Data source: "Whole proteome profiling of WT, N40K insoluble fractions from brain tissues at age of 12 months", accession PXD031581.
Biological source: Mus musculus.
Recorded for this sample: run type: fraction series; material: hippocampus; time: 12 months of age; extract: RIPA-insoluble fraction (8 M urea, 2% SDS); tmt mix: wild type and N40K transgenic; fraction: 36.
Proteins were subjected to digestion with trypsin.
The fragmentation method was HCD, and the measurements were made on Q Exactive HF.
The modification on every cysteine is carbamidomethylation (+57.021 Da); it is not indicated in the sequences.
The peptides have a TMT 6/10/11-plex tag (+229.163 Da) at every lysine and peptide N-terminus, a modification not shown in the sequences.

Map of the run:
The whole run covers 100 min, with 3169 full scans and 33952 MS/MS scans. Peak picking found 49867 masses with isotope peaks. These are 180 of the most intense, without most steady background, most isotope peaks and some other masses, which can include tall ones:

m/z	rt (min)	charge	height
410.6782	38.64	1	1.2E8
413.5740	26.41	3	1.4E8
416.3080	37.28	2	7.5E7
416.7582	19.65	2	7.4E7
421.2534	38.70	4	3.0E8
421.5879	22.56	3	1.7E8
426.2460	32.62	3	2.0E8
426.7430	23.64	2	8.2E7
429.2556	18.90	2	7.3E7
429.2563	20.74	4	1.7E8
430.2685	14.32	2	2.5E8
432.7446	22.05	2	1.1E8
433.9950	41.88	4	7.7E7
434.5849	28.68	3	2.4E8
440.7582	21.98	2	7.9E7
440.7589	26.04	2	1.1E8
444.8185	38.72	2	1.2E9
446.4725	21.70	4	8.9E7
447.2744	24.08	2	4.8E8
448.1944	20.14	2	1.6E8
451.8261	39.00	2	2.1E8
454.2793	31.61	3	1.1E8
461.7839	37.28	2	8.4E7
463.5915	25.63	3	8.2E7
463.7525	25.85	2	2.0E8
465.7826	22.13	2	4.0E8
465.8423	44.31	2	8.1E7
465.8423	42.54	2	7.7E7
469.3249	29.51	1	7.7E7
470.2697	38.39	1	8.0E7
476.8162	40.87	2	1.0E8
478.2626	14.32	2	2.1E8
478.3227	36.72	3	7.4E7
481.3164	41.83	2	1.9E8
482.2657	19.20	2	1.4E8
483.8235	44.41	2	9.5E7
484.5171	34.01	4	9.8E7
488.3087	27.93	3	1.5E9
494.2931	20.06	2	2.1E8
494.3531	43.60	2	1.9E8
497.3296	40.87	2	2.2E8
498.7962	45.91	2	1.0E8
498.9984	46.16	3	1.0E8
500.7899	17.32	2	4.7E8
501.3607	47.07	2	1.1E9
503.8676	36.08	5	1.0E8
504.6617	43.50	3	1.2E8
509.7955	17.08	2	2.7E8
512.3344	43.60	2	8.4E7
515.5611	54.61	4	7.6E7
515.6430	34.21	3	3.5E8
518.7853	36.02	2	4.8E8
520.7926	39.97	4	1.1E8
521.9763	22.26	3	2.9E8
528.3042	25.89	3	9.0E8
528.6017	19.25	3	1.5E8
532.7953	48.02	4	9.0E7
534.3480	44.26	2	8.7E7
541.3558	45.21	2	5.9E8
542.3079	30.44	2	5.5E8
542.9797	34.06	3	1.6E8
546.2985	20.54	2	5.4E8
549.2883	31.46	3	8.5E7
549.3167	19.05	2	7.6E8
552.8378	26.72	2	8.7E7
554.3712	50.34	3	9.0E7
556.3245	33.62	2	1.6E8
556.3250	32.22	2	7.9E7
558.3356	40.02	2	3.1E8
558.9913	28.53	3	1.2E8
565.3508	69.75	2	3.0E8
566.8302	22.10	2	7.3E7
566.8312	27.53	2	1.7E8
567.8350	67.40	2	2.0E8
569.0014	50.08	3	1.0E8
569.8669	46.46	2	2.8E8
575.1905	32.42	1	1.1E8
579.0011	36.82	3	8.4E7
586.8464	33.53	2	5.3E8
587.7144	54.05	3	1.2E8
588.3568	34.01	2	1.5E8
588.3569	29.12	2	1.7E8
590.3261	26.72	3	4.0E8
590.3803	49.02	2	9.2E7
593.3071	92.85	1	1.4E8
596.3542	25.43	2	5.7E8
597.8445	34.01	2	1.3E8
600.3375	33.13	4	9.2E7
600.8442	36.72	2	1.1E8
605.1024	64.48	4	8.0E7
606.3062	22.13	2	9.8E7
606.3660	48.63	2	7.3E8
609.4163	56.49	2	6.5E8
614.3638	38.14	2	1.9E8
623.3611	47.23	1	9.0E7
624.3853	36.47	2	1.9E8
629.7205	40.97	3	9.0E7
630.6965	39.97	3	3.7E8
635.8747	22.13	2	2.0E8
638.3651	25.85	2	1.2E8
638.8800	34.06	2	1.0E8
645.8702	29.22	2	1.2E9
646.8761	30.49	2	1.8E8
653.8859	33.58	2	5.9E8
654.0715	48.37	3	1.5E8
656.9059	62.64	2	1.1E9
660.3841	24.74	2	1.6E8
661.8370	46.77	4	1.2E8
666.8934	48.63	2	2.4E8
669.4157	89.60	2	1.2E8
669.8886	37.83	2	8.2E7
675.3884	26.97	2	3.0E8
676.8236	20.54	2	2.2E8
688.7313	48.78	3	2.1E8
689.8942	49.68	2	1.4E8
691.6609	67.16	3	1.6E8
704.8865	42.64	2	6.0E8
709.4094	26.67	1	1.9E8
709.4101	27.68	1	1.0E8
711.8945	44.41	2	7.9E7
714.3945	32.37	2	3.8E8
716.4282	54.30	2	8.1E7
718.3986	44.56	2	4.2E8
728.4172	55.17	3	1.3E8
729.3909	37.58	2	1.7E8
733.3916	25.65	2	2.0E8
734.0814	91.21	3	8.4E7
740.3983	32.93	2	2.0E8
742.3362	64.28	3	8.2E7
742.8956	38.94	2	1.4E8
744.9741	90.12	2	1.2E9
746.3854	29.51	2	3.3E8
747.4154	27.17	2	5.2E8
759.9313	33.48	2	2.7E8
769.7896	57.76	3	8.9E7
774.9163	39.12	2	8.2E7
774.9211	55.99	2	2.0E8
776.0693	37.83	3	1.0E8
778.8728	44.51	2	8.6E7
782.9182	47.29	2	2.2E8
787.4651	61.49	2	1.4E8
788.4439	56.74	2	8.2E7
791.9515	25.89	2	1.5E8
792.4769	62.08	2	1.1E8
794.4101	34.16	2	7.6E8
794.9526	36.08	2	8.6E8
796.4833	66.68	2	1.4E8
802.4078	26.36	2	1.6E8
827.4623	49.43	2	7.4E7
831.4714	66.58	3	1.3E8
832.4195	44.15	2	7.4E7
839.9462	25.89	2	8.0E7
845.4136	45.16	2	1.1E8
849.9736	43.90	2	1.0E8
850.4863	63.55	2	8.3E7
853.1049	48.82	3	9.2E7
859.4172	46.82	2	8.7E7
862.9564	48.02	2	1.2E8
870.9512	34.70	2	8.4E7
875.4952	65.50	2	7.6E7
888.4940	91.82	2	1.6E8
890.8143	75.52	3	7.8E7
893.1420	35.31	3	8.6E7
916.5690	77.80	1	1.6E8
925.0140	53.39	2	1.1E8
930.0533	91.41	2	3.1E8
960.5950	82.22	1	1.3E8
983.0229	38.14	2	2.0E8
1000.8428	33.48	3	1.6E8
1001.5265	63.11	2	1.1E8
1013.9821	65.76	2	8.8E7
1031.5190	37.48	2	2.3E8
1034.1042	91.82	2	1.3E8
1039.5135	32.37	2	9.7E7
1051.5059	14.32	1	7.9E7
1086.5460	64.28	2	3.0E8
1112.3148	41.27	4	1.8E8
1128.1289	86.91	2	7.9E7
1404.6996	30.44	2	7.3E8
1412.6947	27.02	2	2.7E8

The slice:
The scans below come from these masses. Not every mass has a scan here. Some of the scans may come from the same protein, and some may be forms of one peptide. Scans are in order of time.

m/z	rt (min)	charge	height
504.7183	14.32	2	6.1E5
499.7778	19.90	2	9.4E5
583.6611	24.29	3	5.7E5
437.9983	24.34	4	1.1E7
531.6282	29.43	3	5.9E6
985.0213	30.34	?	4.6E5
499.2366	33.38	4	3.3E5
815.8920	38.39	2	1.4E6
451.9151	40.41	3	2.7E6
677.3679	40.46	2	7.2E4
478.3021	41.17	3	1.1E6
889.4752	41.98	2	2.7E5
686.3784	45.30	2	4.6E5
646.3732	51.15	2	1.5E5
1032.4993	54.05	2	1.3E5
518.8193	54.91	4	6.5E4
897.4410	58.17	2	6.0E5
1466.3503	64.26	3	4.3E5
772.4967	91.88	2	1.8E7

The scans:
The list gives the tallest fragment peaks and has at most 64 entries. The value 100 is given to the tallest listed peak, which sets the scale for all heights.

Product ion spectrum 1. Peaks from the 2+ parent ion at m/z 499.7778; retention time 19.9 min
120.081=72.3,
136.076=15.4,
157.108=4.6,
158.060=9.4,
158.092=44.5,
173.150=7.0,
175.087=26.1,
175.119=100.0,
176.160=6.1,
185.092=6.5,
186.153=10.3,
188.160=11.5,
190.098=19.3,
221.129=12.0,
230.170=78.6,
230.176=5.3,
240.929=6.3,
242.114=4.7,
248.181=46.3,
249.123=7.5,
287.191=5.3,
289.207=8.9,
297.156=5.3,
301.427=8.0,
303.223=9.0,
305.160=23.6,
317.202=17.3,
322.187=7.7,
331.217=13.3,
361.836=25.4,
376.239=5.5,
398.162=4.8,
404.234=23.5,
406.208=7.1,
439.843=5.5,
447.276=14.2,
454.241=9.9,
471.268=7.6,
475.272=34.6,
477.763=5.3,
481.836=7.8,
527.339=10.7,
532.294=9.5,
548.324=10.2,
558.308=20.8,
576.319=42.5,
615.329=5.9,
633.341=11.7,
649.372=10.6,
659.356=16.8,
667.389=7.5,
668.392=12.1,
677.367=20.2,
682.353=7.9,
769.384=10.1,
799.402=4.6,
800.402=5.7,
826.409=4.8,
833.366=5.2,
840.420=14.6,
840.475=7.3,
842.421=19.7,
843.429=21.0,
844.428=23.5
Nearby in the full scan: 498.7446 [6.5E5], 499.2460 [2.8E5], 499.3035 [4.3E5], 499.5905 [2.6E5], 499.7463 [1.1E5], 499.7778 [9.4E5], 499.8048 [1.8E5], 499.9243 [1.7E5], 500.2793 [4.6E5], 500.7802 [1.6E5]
Likeliest peptide: SSATTFR
Conf.: confident
Matched peaks: imm. F = 120.081; y1-18 = 157.108; y1-17 = 158.092; y1 = 175.119; int TF-28 = 221.129; intact tag = 230.170; int TF = 249.123; a1 = 289.207; y2-17 = 305.160; b1 = 317.202; y2 = 322.187; a2 = 376.239; b2 = 404.234; y3-17 = 406.208; a3 = 447.276; b3 = 475.272; a4 = 548.324; b4-18 = 558.308; b4 = 576.319; a5 = 649.372; b5-18 = 659.356; b5 = 677.367; y6 = 682.353

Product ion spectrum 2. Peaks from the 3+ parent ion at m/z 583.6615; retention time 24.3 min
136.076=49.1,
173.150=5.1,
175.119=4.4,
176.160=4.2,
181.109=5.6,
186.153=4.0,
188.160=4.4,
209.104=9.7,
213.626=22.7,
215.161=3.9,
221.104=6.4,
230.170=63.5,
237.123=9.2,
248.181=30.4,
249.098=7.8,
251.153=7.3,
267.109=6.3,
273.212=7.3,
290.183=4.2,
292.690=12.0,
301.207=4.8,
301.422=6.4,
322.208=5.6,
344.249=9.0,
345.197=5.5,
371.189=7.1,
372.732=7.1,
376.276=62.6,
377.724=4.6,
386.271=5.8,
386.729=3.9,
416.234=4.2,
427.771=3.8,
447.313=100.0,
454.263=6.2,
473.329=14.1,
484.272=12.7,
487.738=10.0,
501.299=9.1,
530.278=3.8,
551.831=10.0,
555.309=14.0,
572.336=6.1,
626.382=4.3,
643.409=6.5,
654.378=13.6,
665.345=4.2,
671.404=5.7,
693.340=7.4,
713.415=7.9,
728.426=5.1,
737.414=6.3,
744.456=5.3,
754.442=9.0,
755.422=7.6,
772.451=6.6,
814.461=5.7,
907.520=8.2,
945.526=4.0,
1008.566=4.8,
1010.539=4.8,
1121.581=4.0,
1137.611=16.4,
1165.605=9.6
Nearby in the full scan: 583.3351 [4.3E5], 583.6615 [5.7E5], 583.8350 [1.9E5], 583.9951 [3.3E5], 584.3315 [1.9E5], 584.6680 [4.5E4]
Likeliest peptide: RDAVTYTEHAK
Conf.: confident
Matched peaks: imm. Y = 136.076; int HA-28 = 181.109; int HA = 209.104; intact tag = 230.170; int EH-18 = 249.098; b2^2 = 251.153; int EH = 267.109; y3^2 = 292.690; y1 = 376.276; b5-18^2 = 377.724; b1 = 386.271; b5^2 = 386.729; y2 = 447.313; b2-17 = 484.272; b2 = 501.299; b3-17 = 555.309; b3 = 572.336; a4 = 643.409; b4-17 = 654.378; b4 = 671.404; y4 = 713.415; a5 = 744.456; b5-18 = 754.442; b5-17 = 755.422; b5 = 772.451; y5 = 814.461; a8 = 1137.611; b8 = 1165.605

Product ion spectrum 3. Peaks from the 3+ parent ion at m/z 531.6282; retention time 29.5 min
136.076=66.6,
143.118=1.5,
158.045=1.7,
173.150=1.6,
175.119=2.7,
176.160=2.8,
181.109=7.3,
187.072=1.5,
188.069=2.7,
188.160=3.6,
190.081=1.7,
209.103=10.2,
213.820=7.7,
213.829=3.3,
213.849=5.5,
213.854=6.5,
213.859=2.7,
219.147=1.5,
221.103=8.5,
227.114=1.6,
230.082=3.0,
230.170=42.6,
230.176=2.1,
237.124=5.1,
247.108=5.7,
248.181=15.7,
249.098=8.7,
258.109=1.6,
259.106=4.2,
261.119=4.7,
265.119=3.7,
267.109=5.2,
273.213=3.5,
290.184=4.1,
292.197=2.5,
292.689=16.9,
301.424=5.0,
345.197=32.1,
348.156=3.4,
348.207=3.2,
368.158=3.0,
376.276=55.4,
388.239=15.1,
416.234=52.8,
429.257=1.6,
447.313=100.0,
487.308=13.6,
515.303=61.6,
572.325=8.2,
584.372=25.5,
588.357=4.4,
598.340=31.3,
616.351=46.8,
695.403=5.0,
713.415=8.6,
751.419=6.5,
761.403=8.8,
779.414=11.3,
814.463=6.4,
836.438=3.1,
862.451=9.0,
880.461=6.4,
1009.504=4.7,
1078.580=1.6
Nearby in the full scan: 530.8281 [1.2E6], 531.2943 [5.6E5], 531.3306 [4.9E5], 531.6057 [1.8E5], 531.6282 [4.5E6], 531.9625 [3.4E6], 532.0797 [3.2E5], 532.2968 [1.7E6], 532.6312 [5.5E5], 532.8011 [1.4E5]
Relative to scan 2, the neutral mass is about 156.10 Da lighter. The peaks in common include that scan's y1, y2, y3^2, y4 and y5. Moved by the same mass: that scan's b2 to 345.197 (b1 here), b3 to 416.234 (b2 here), b4 to 515.303 (b3 here), b5 to 616.351 (b4 here), b8 to 1009.504 (b7 here).
Likeliest peptide: DAVTYTEHAK
Conf.: confident
Matched peaks: imm. Y = 136.076; int HA-28 = 181.109; int HA = 209.103; intact tag = 230.170; int TY-28 = 237.124; int TY-18 = 247.108; int EH-18 = 249.098; int TY = 265.119; int EH = 267.109; y3^2 = 292.689; b1 = 345.197; y4-18^2 = 348.207; int TEH = 368.158; y1 = 376.276; a2 = 388.239; b2 = 416.234; y2 = 447.313; a3 = 487.308; b3 = 515.303; y3 = 584.372; a4 = 588.357; b4-18 = 598.340; b4 = 616.351; y4-18 = 695.403; y4 = 713.415; a5 = 751.419; b5-18 = 761.403; b5 = 779.414; y5 = 814.463; b6-18 = 862.451; b6 = 880.461; b7 = 1009.504; y7 = 1078.580

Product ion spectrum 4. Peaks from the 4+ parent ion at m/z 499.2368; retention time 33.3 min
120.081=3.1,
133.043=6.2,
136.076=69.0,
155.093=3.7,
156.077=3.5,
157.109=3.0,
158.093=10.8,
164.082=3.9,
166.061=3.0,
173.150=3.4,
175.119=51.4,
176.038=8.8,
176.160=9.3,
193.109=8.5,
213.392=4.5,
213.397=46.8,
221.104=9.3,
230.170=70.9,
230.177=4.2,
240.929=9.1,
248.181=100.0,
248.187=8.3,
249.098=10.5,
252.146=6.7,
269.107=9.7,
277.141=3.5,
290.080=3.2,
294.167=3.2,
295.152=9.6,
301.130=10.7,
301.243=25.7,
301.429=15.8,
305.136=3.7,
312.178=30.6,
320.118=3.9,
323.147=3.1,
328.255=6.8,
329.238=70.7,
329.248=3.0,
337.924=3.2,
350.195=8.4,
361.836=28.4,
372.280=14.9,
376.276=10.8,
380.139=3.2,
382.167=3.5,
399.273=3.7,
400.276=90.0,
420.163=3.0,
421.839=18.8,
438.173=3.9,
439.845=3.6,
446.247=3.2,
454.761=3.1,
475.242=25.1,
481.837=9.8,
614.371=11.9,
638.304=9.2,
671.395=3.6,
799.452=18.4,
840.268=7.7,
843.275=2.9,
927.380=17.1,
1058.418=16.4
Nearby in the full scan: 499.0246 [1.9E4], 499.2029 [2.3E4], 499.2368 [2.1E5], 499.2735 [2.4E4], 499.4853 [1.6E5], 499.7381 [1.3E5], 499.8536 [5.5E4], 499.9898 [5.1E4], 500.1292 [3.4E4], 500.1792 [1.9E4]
Likeliest peptide: VAVN(+0.98)GQHMCEYYHR
Conf.: confident
Matched peaks: imm. C(cam) = 133.043; imm. Y = 136.076; y1-18 = 157.109; y1-17 = 158.093; y1 = 175.119; intact tag = 230.170; int HM = 269.107; int CE = 290.080; y2-18 = 294.167; y2-17 = 295.152; int YH = 301.130; a1 = 301.243; y2 = 312.178; int GQH = 323.147; b1 = 329.238; a2 = 372.280; b2 = 400.276; int N(+0.98)GQH = 438.173; y3 = 475.242; b4 = 614.371; y4 = 638.304; b5 = 671.395; b6 = 799.452; y6 = 927.380; y7 = 1058.418

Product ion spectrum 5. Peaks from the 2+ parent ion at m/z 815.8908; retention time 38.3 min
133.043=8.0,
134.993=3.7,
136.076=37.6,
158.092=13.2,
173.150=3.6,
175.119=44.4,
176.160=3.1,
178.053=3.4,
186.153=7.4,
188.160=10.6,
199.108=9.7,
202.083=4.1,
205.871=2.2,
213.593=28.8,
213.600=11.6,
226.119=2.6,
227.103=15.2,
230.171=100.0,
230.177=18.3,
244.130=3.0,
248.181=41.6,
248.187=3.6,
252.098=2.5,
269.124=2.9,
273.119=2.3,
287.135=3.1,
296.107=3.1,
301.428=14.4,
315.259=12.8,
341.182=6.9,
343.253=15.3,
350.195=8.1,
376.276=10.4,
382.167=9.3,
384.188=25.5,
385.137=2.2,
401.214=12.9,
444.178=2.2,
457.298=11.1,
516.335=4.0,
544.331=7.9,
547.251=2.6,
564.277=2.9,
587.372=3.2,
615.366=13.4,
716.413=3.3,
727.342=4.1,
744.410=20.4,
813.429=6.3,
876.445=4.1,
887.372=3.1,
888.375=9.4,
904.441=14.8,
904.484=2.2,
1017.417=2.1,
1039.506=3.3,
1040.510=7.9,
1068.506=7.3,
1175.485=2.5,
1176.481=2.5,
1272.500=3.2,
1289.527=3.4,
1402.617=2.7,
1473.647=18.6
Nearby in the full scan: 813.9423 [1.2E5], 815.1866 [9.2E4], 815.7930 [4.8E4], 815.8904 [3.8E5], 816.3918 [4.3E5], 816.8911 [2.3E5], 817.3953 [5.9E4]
Likeliest peptide: LNSAECYYPER
Conf.: confident
Matched peaks: imm. C(cam) = 133.043; imm. Y = 136.076; y1-17 = 158.092; y1 = 175.119; intact tag = 230.171; int NSA = 273.119; y2-17 = 287.135; a1 = 315.259; b1 = 343.253; y3-17 = 384.188; y3 = 401.214; b2 = 457.298; a3 = 516.335; b3 = 544.331; y4-17 = 547.251; y4 = 564.277; a4 = 587.372; b4 = 615.366; a5 = 716.413; y5 = 727.342; b5 = 744.410; a6 = 876.445; y6 = 887.372; b6 = 904.441

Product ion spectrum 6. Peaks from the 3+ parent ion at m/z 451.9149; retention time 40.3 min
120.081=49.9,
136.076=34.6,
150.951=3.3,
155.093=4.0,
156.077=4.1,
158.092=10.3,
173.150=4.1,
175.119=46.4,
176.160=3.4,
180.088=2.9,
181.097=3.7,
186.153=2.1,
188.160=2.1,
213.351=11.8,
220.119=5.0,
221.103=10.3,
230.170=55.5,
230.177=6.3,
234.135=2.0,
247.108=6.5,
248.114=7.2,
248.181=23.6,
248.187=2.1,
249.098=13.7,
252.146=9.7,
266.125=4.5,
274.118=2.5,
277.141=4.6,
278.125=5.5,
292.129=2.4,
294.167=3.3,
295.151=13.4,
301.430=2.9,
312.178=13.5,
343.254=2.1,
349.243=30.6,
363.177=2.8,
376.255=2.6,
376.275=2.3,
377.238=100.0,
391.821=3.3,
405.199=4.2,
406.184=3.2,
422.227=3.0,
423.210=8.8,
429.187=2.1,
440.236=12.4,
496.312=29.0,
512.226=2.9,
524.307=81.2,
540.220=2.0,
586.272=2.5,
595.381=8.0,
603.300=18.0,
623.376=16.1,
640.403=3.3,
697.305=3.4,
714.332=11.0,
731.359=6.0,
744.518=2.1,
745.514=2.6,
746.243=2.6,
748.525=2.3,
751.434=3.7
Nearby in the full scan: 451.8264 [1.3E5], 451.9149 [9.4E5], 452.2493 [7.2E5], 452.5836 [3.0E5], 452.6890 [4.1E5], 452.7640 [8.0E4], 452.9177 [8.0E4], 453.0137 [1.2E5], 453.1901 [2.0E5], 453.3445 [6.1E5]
Likeliest peptide: FFVQYQHR
Conf.: confident
Matched peaks: imm. F = 120.081; imm. Y = 136.076; y1-17 = 158.092; y1 = 175.119; intact tag = 230.170; int QH = 266.125; int QY = 292.129; y2-18 = 294.167; y2-17 = 295.151; y2 = 312.178; a1 = 349.243; b1 = 377.238; y3-18 = 422.227; y3-17 = 423.210; int YQH = 429.187; y3 = 440.236; a2 = 496.312; b2 = 524.307; y4-17 = 586.272; a3 = 595.381; y4 = 603.300; b3 = 623.376; y5-17 = 714.332; y5 = 731.359; b4 = 751.434

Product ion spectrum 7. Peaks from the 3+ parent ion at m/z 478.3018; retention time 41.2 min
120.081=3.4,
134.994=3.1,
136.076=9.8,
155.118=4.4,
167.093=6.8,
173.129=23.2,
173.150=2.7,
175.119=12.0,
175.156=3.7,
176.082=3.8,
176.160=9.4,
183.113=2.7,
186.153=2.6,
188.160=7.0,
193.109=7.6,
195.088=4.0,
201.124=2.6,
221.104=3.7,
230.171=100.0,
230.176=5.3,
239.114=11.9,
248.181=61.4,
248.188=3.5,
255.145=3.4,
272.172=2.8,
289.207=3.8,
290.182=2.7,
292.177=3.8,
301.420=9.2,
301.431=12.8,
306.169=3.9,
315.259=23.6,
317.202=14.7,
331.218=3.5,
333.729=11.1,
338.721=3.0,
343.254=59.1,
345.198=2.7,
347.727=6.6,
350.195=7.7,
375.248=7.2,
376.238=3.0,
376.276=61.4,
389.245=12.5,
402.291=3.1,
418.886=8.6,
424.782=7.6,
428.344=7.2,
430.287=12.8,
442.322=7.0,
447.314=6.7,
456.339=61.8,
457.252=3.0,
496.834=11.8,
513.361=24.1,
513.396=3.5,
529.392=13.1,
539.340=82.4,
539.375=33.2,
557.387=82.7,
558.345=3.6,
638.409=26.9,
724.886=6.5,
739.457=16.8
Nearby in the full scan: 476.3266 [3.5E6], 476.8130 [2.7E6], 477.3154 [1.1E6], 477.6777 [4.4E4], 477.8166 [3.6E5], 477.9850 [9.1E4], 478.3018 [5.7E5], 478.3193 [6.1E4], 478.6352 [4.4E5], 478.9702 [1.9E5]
Likeliest peptide: LLTHTVYK
Conf.: confident
Matched peaks: imm. Y = 136.076; int TV-28 = 173.129; int TV-18 = 183.113; int TV = 201.124; int TH-18 = 221.104; intact tag = 230.171; int TH = 239.114; a1 = 315.259; b4-18^2 = 338.721; b1 = 343.254; b4^2 = 347.727; y1 = 376.276; b5-18^2 = 389.245; a2 = 428.344; b2 = 456.339; a3 = 529.392; y2 = 539.340; b3-18 = 539.375; b3 = 557.387; y3 = 638.409; y4 = 739.457

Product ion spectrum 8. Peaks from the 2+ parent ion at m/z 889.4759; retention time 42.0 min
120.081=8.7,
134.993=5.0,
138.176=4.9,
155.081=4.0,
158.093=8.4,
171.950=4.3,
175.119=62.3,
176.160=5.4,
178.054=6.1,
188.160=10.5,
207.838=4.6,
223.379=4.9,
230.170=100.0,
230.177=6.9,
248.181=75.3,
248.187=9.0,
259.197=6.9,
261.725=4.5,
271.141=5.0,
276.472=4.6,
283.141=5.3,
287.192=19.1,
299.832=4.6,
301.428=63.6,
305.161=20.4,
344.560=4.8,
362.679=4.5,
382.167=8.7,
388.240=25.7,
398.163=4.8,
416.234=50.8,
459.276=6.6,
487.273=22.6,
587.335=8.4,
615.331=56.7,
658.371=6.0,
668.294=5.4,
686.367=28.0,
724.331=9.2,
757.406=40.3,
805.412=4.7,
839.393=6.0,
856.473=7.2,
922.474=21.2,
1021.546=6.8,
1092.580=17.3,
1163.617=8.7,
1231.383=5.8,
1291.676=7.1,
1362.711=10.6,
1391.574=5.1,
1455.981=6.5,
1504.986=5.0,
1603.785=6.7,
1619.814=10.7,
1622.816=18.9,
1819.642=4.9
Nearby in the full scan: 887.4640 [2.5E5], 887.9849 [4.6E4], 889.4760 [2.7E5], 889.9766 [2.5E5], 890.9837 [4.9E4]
Likeliest peptide: GEAQAAVGSGGGVSVFR
Conf.: confident
Matched peaks: imm. F = 120.081; y1-17 = 158.093; y1 = 175.119; intact tag = 230.170; a1 = 259.197; int AQA = 271.141; b1 = 287.192; y2-17 = 305.161; a2 = 388.240; b2 = 416.234; a3 = 459.276; b3 = 487.273; a4 = 587.335; b4 = 615.331; a5 = 658.371; b5 = 686.367; b6 = 757.406; b7 = 856.473; y10 = 922.474; y11 = 1021.546; y12 = 1092.580; y13 = 1163.617; y14 = 1291.676; y15 = 1362.711

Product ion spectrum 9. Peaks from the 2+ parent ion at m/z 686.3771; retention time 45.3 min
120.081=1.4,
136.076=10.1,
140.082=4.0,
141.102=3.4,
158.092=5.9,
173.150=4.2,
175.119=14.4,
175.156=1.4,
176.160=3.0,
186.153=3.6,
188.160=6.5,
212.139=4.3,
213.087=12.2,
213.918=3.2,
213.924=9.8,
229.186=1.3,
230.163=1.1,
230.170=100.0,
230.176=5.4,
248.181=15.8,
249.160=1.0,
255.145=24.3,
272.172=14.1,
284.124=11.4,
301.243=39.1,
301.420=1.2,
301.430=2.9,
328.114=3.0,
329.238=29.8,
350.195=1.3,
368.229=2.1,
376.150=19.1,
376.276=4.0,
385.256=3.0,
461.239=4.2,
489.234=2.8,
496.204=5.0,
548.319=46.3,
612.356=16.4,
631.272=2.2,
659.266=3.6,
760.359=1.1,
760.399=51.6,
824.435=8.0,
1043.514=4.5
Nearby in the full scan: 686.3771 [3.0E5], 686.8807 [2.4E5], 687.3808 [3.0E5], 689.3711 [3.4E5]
Likeliest peptide: VPADPDYLPR
Conf.: confident
Matched peaks: imm. Y = 136.076; y1-17 = 158.092; y1 = 175.119; int DP = 213.087; intact tag = 230.170; y2-17 = 255.145; y2 = 272.172; int PAD = 284.124; a1 = 301.243; int DPD = 328.114; b1 = 329.238; y3-17 = 368.229; int PDY = 376.150; y3 = 385.256; int PDYL = 489.234; int PADPD = 496.204; y4 = 548.319; b4 = 612.356; int PADPDY = 659.266; y6 = 760.399; b6 = 824.435; y9 = 1043.514

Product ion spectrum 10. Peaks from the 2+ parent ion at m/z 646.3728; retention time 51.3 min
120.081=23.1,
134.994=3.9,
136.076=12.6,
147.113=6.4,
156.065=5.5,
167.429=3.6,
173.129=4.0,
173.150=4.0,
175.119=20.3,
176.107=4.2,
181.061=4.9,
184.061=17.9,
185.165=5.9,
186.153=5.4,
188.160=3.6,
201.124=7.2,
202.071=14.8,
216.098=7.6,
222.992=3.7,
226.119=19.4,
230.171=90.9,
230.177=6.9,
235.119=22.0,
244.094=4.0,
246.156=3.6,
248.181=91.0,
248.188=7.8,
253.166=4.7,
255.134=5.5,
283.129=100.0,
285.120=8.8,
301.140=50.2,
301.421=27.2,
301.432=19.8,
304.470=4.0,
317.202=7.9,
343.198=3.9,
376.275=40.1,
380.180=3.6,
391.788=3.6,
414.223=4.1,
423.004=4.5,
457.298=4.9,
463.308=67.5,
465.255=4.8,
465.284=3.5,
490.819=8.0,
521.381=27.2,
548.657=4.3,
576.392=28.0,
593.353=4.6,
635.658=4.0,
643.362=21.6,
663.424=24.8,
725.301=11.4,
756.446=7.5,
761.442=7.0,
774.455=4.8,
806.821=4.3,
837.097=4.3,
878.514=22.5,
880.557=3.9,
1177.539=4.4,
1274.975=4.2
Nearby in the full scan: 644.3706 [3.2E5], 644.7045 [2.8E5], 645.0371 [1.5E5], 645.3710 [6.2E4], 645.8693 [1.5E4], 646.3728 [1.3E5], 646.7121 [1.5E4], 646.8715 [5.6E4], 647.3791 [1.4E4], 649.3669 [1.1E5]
Likeliest peptide: not identified

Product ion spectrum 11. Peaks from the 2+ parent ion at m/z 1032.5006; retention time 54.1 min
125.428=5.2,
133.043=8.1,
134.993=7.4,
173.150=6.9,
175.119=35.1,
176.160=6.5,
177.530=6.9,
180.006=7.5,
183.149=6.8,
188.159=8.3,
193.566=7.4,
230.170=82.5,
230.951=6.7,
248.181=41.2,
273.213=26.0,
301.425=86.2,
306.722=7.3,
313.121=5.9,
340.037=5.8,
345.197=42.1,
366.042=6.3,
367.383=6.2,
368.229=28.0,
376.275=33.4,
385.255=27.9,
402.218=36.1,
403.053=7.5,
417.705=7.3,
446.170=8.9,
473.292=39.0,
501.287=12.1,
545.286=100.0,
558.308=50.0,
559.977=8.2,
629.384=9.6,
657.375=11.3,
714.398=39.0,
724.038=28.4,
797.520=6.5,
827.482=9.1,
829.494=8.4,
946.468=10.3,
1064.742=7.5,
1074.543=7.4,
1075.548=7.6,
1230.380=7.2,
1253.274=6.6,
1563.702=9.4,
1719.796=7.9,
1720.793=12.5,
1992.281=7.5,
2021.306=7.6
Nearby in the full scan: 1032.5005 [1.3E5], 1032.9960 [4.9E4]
Likeliest peptide: DGVGVGISCMAQDCPLR
Conf.: confident
Matched peaks: imm. C(cam) = 133.043; y1 = 175.119; intact tag = 230.170; b1 = 345.197; y3-17 = 368.229; y3 = 385.255; b2 = 402.218; int MAQD = 446.170; a3 = 473.292; b3 = 501.287; y4 = 545.286; b4 = 558.308; a5 = 629.384; b5 = 657.375; b6 = 714.398; b7 = 827.482; b9 = 1074.543; b9 iso1 = 1075.548; y14 = 1563.702; y16 = 1719.796; y16 iso1 = 1720.793

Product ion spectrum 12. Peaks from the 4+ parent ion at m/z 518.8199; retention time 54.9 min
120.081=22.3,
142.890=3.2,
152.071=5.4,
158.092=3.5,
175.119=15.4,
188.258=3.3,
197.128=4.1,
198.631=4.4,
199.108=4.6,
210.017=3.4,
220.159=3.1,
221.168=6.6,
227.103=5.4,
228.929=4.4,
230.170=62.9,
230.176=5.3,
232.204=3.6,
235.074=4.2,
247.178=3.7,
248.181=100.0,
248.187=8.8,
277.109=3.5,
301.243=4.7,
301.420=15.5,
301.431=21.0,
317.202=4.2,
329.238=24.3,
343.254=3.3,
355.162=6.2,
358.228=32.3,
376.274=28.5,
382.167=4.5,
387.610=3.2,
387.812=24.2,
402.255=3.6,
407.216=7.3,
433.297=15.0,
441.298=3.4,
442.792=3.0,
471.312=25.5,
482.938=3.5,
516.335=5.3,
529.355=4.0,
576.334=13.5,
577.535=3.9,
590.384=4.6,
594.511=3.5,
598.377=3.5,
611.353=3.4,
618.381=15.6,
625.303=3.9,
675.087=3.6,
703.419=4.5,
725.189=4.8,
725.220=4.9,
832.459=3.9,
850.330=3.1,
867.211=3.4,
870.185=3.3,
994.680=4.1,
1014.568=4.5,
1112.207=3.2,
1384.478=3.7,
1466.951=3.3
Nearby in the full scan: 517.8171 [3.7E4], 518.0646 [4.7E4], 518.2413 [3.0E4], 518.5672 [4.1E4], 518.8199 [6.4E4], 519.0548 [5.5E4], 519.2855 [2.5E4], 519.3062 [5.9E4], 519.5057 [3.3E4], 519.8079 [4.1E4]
Likeliest peptide: no reliable match

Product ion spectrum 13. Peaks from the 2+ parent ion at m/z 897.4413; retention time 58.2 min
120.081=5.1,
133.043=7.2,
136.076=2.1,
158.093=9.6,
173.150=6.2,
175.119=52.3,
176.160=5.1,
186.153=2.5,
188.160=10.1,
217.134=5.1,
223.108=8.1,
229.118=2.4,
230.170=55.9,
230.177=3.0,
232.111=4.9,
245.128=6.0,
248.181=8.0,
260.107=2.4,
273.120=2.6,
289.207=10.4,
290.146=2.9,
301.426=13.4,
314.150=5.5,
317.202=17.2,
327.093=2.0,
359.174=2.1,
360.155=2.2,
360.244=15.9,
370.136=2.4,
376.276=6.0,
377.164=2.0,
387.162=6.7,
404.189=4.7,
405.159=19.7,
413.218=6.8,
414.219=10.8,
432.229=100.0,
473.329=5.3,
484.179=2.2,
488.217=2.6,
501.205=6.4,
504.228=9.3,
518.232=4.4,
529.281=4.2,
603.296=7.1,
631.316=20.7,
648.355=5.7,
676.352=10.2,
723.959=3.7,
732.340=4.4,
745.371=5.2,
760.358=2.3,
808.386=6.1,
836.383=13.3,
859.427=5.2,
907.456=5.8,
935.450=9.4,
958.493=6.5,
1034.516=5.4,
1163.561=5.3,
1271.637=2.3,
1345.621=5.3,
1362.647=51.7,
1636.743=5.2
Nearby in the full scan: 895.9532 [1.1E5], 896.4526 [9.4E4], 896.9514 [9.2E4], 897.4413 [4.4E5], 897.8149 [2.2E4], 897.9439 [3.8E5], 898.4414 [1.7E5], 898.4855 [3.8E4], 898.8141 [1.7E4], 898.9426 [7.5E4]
Likeliest peptide: SDPFCVVELNNDR
Conf.: confident
Matched peaks: imm. F = 120.081; imm. C(cam) = 133.043; y1-17 = 158.093; y1 = 175.119; int PF-28 = 217.134; int VE = 229.118; intact tag = 230.170; int CV-28 = 232.111; int PF = 245.128; int CV = 260.107; y2-17 = 273.120; a1 = 289.207; y2 = 290.146; b1 = 317.202; int CVV = 359.174; int DPF = 360.155; y3-17 = 387.162; y3 = 404.189; int PFC = 405.159; b2-18 = 414.219; b2 = 432.229; int CVVE = 488.217; y4-17 = 501.205; int PFCV = 504.228; y4 = 518.232; b3 = 529.281; int PFCVV = 603.296; y5 = 631.316; a4 = 648.355; b4 = 676.352; int PFCVVE = 732.340; y6 = 760.358; a5 = 808.386; b5 = 836.383; y7 = 859.427; a6 = 907.456; b6 = 935.450; y8 = 958.493; b7 = 1034.516; b8 = 1163.561; y11-17 = 1345.621; y11 = 1362.647

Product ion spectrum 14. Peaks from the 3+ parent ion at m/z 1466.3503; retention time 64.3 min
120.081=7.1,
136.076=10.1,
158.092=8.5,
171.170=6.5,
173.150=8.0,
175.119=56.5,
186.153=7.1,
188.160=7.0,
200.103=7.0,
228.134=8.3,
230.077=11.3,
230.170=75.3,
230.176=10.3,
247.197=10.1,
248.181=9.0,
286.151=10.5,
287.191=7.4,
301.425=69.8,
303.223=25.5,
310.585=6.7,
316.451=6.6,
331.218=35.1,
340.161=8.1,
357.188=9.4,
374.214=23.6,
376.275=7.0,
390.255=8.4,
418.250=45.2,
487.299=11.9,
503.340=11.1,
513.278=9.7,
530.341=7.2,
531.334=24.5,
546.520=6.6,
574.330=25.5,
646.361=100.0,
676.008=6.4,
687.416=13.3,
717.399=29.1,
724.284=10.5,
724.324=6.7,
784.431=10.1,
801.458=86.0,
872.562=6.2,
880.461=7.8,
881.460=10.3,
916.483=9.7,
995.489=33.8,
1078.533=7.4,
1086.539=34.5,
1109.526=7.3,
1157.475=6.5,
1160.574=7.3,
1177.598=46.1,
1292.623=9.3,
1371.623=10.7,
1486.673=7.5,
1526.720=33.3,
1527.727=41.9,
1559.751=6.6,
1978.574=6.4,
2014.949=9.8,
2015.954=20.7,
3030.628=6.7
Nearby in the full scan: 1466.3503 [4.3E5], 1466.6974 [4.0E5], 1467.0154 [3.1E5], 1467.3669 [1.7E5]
Likeliest peptide: unknown

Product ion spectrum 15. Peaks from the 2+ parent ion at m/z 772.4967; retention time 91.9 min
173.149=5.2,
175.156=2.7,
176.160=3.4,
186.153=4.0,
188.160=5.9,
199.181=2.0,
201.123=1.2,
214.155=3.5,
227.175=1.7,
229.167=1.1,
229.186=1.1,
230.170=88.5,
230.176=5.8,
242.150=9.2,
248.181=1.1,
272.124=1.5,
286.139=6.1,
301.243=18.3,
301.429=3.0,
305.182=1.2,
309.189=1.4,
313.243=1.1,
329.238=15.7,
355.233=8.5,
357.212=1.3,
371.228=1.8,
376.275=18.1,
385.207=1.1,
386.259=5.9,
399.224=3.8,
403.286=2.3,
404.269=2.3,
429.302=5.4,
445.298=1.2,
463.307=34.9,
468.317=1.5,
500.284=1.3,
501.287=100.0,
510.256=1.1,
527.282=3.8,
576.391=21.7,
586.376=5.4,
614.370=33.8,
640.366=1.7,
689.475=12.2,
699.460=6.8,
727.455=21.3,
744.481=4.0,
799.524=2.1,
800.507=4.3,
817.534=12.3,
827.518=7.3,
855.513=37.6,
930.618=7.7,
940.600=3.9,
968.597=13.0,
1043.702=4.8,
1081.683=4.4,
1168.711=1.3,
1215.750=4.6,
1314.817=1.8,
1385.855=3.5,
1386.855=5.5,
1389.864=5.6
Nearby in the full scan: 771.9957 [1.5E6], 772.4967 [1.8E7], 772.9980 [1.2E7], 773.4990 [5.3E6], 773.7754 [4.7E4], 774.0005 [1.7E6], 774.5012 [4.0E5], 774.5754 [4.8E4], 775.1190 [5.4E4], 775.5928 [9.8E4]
Likeliest peptide: VGDIIQIISK
Conf.: confident
Matched peaks: int II-28 = 199.181; int IS = 201.123; int IQ-28 = 214.155; int II = 227.175; intact tag = 230.170; int IQ = 242.150; int GDI = 286.139; a1 = 301.243; b1 = 329.238; int IIQ = 355.233; y1 = 376.275; b2 = 386.259; int GDII = 399.224; y2-18 = 445.298; y2 = 463.307; int IIQI = 468.317; b3 = 501.287; y3 = 576.391; a4 = 586.376; b4 = 614.370; y4 = 689.475; a5 = 699.460; b5 = 727.455; y5-18 = 799.524; y5-17 = 800.507; y5 = 817.534; a6 = 827.518; b6 = 855.513; y6 = 930.618; a7 = 940.600; b7 = 968.597; y7 = 1043.702; b8 = 1081.683; b9 = 1168.711; y9 = 1215.750

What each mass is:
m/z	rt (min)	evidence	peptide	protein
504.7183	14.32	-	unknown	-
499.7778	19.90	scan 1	SSATTFR	C3
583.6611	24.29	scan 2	RDAVTYTEHAK	H4c1
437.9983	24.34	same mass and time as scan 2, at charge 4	RDAVTYTEHAK	H4c1
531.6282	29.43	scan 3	DAVTYTEHAK	H4c1
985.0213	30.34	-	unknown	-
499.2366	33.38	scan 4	VAVN(+0.98)GQHMCEYYHR	Lgals9
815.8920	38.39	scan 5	LNSAECYYPER	Keap1
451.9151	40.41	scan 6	FFVQYQHR	Lgals9
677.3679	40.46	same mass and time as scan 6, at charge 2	FFVQYQHR	Lgals9
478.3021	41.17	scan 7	LLTHTVYK	Mctp1
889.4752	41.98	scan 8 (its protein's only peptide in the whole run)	GEAQAAVGSGGGVSVFR	Kbtbd11 (rests on one peptide)
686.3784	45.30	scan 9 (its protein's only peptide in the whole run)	VPADPDYLPR	Tesk1 (rests on one peptide)
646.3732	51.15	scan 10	unknown	-
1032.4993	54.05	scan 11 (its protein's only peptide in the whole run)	DGVGVGISCMAQDCPLR	Arih2 (rests on one peptide)
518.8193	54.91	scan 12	unknown	-
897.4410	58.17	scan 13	SDPFCVVELNNDR	Mctp1
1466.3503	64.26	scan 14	unknown	-
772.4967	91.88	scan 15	VGDIIQIISK	Cask

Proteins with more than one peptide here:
- Scans 2 and 3: 2 peptides of Histone H4 (H4c1, P62806). These scans cover residues 68-78 of its 103 residues.
- Scans 4 and 6: 2 peptides of Galectin-9 (Lgals9, O08573). These scans cover residues 117-124 and 317-330 of its 353 residues.
- Scans 7 and 13: 2 peptides of Multiple C2 and transmembrane domain-containing protein 1 (Mctp1, E9PV86). These scans cover residues 599-619 of its 951 residues.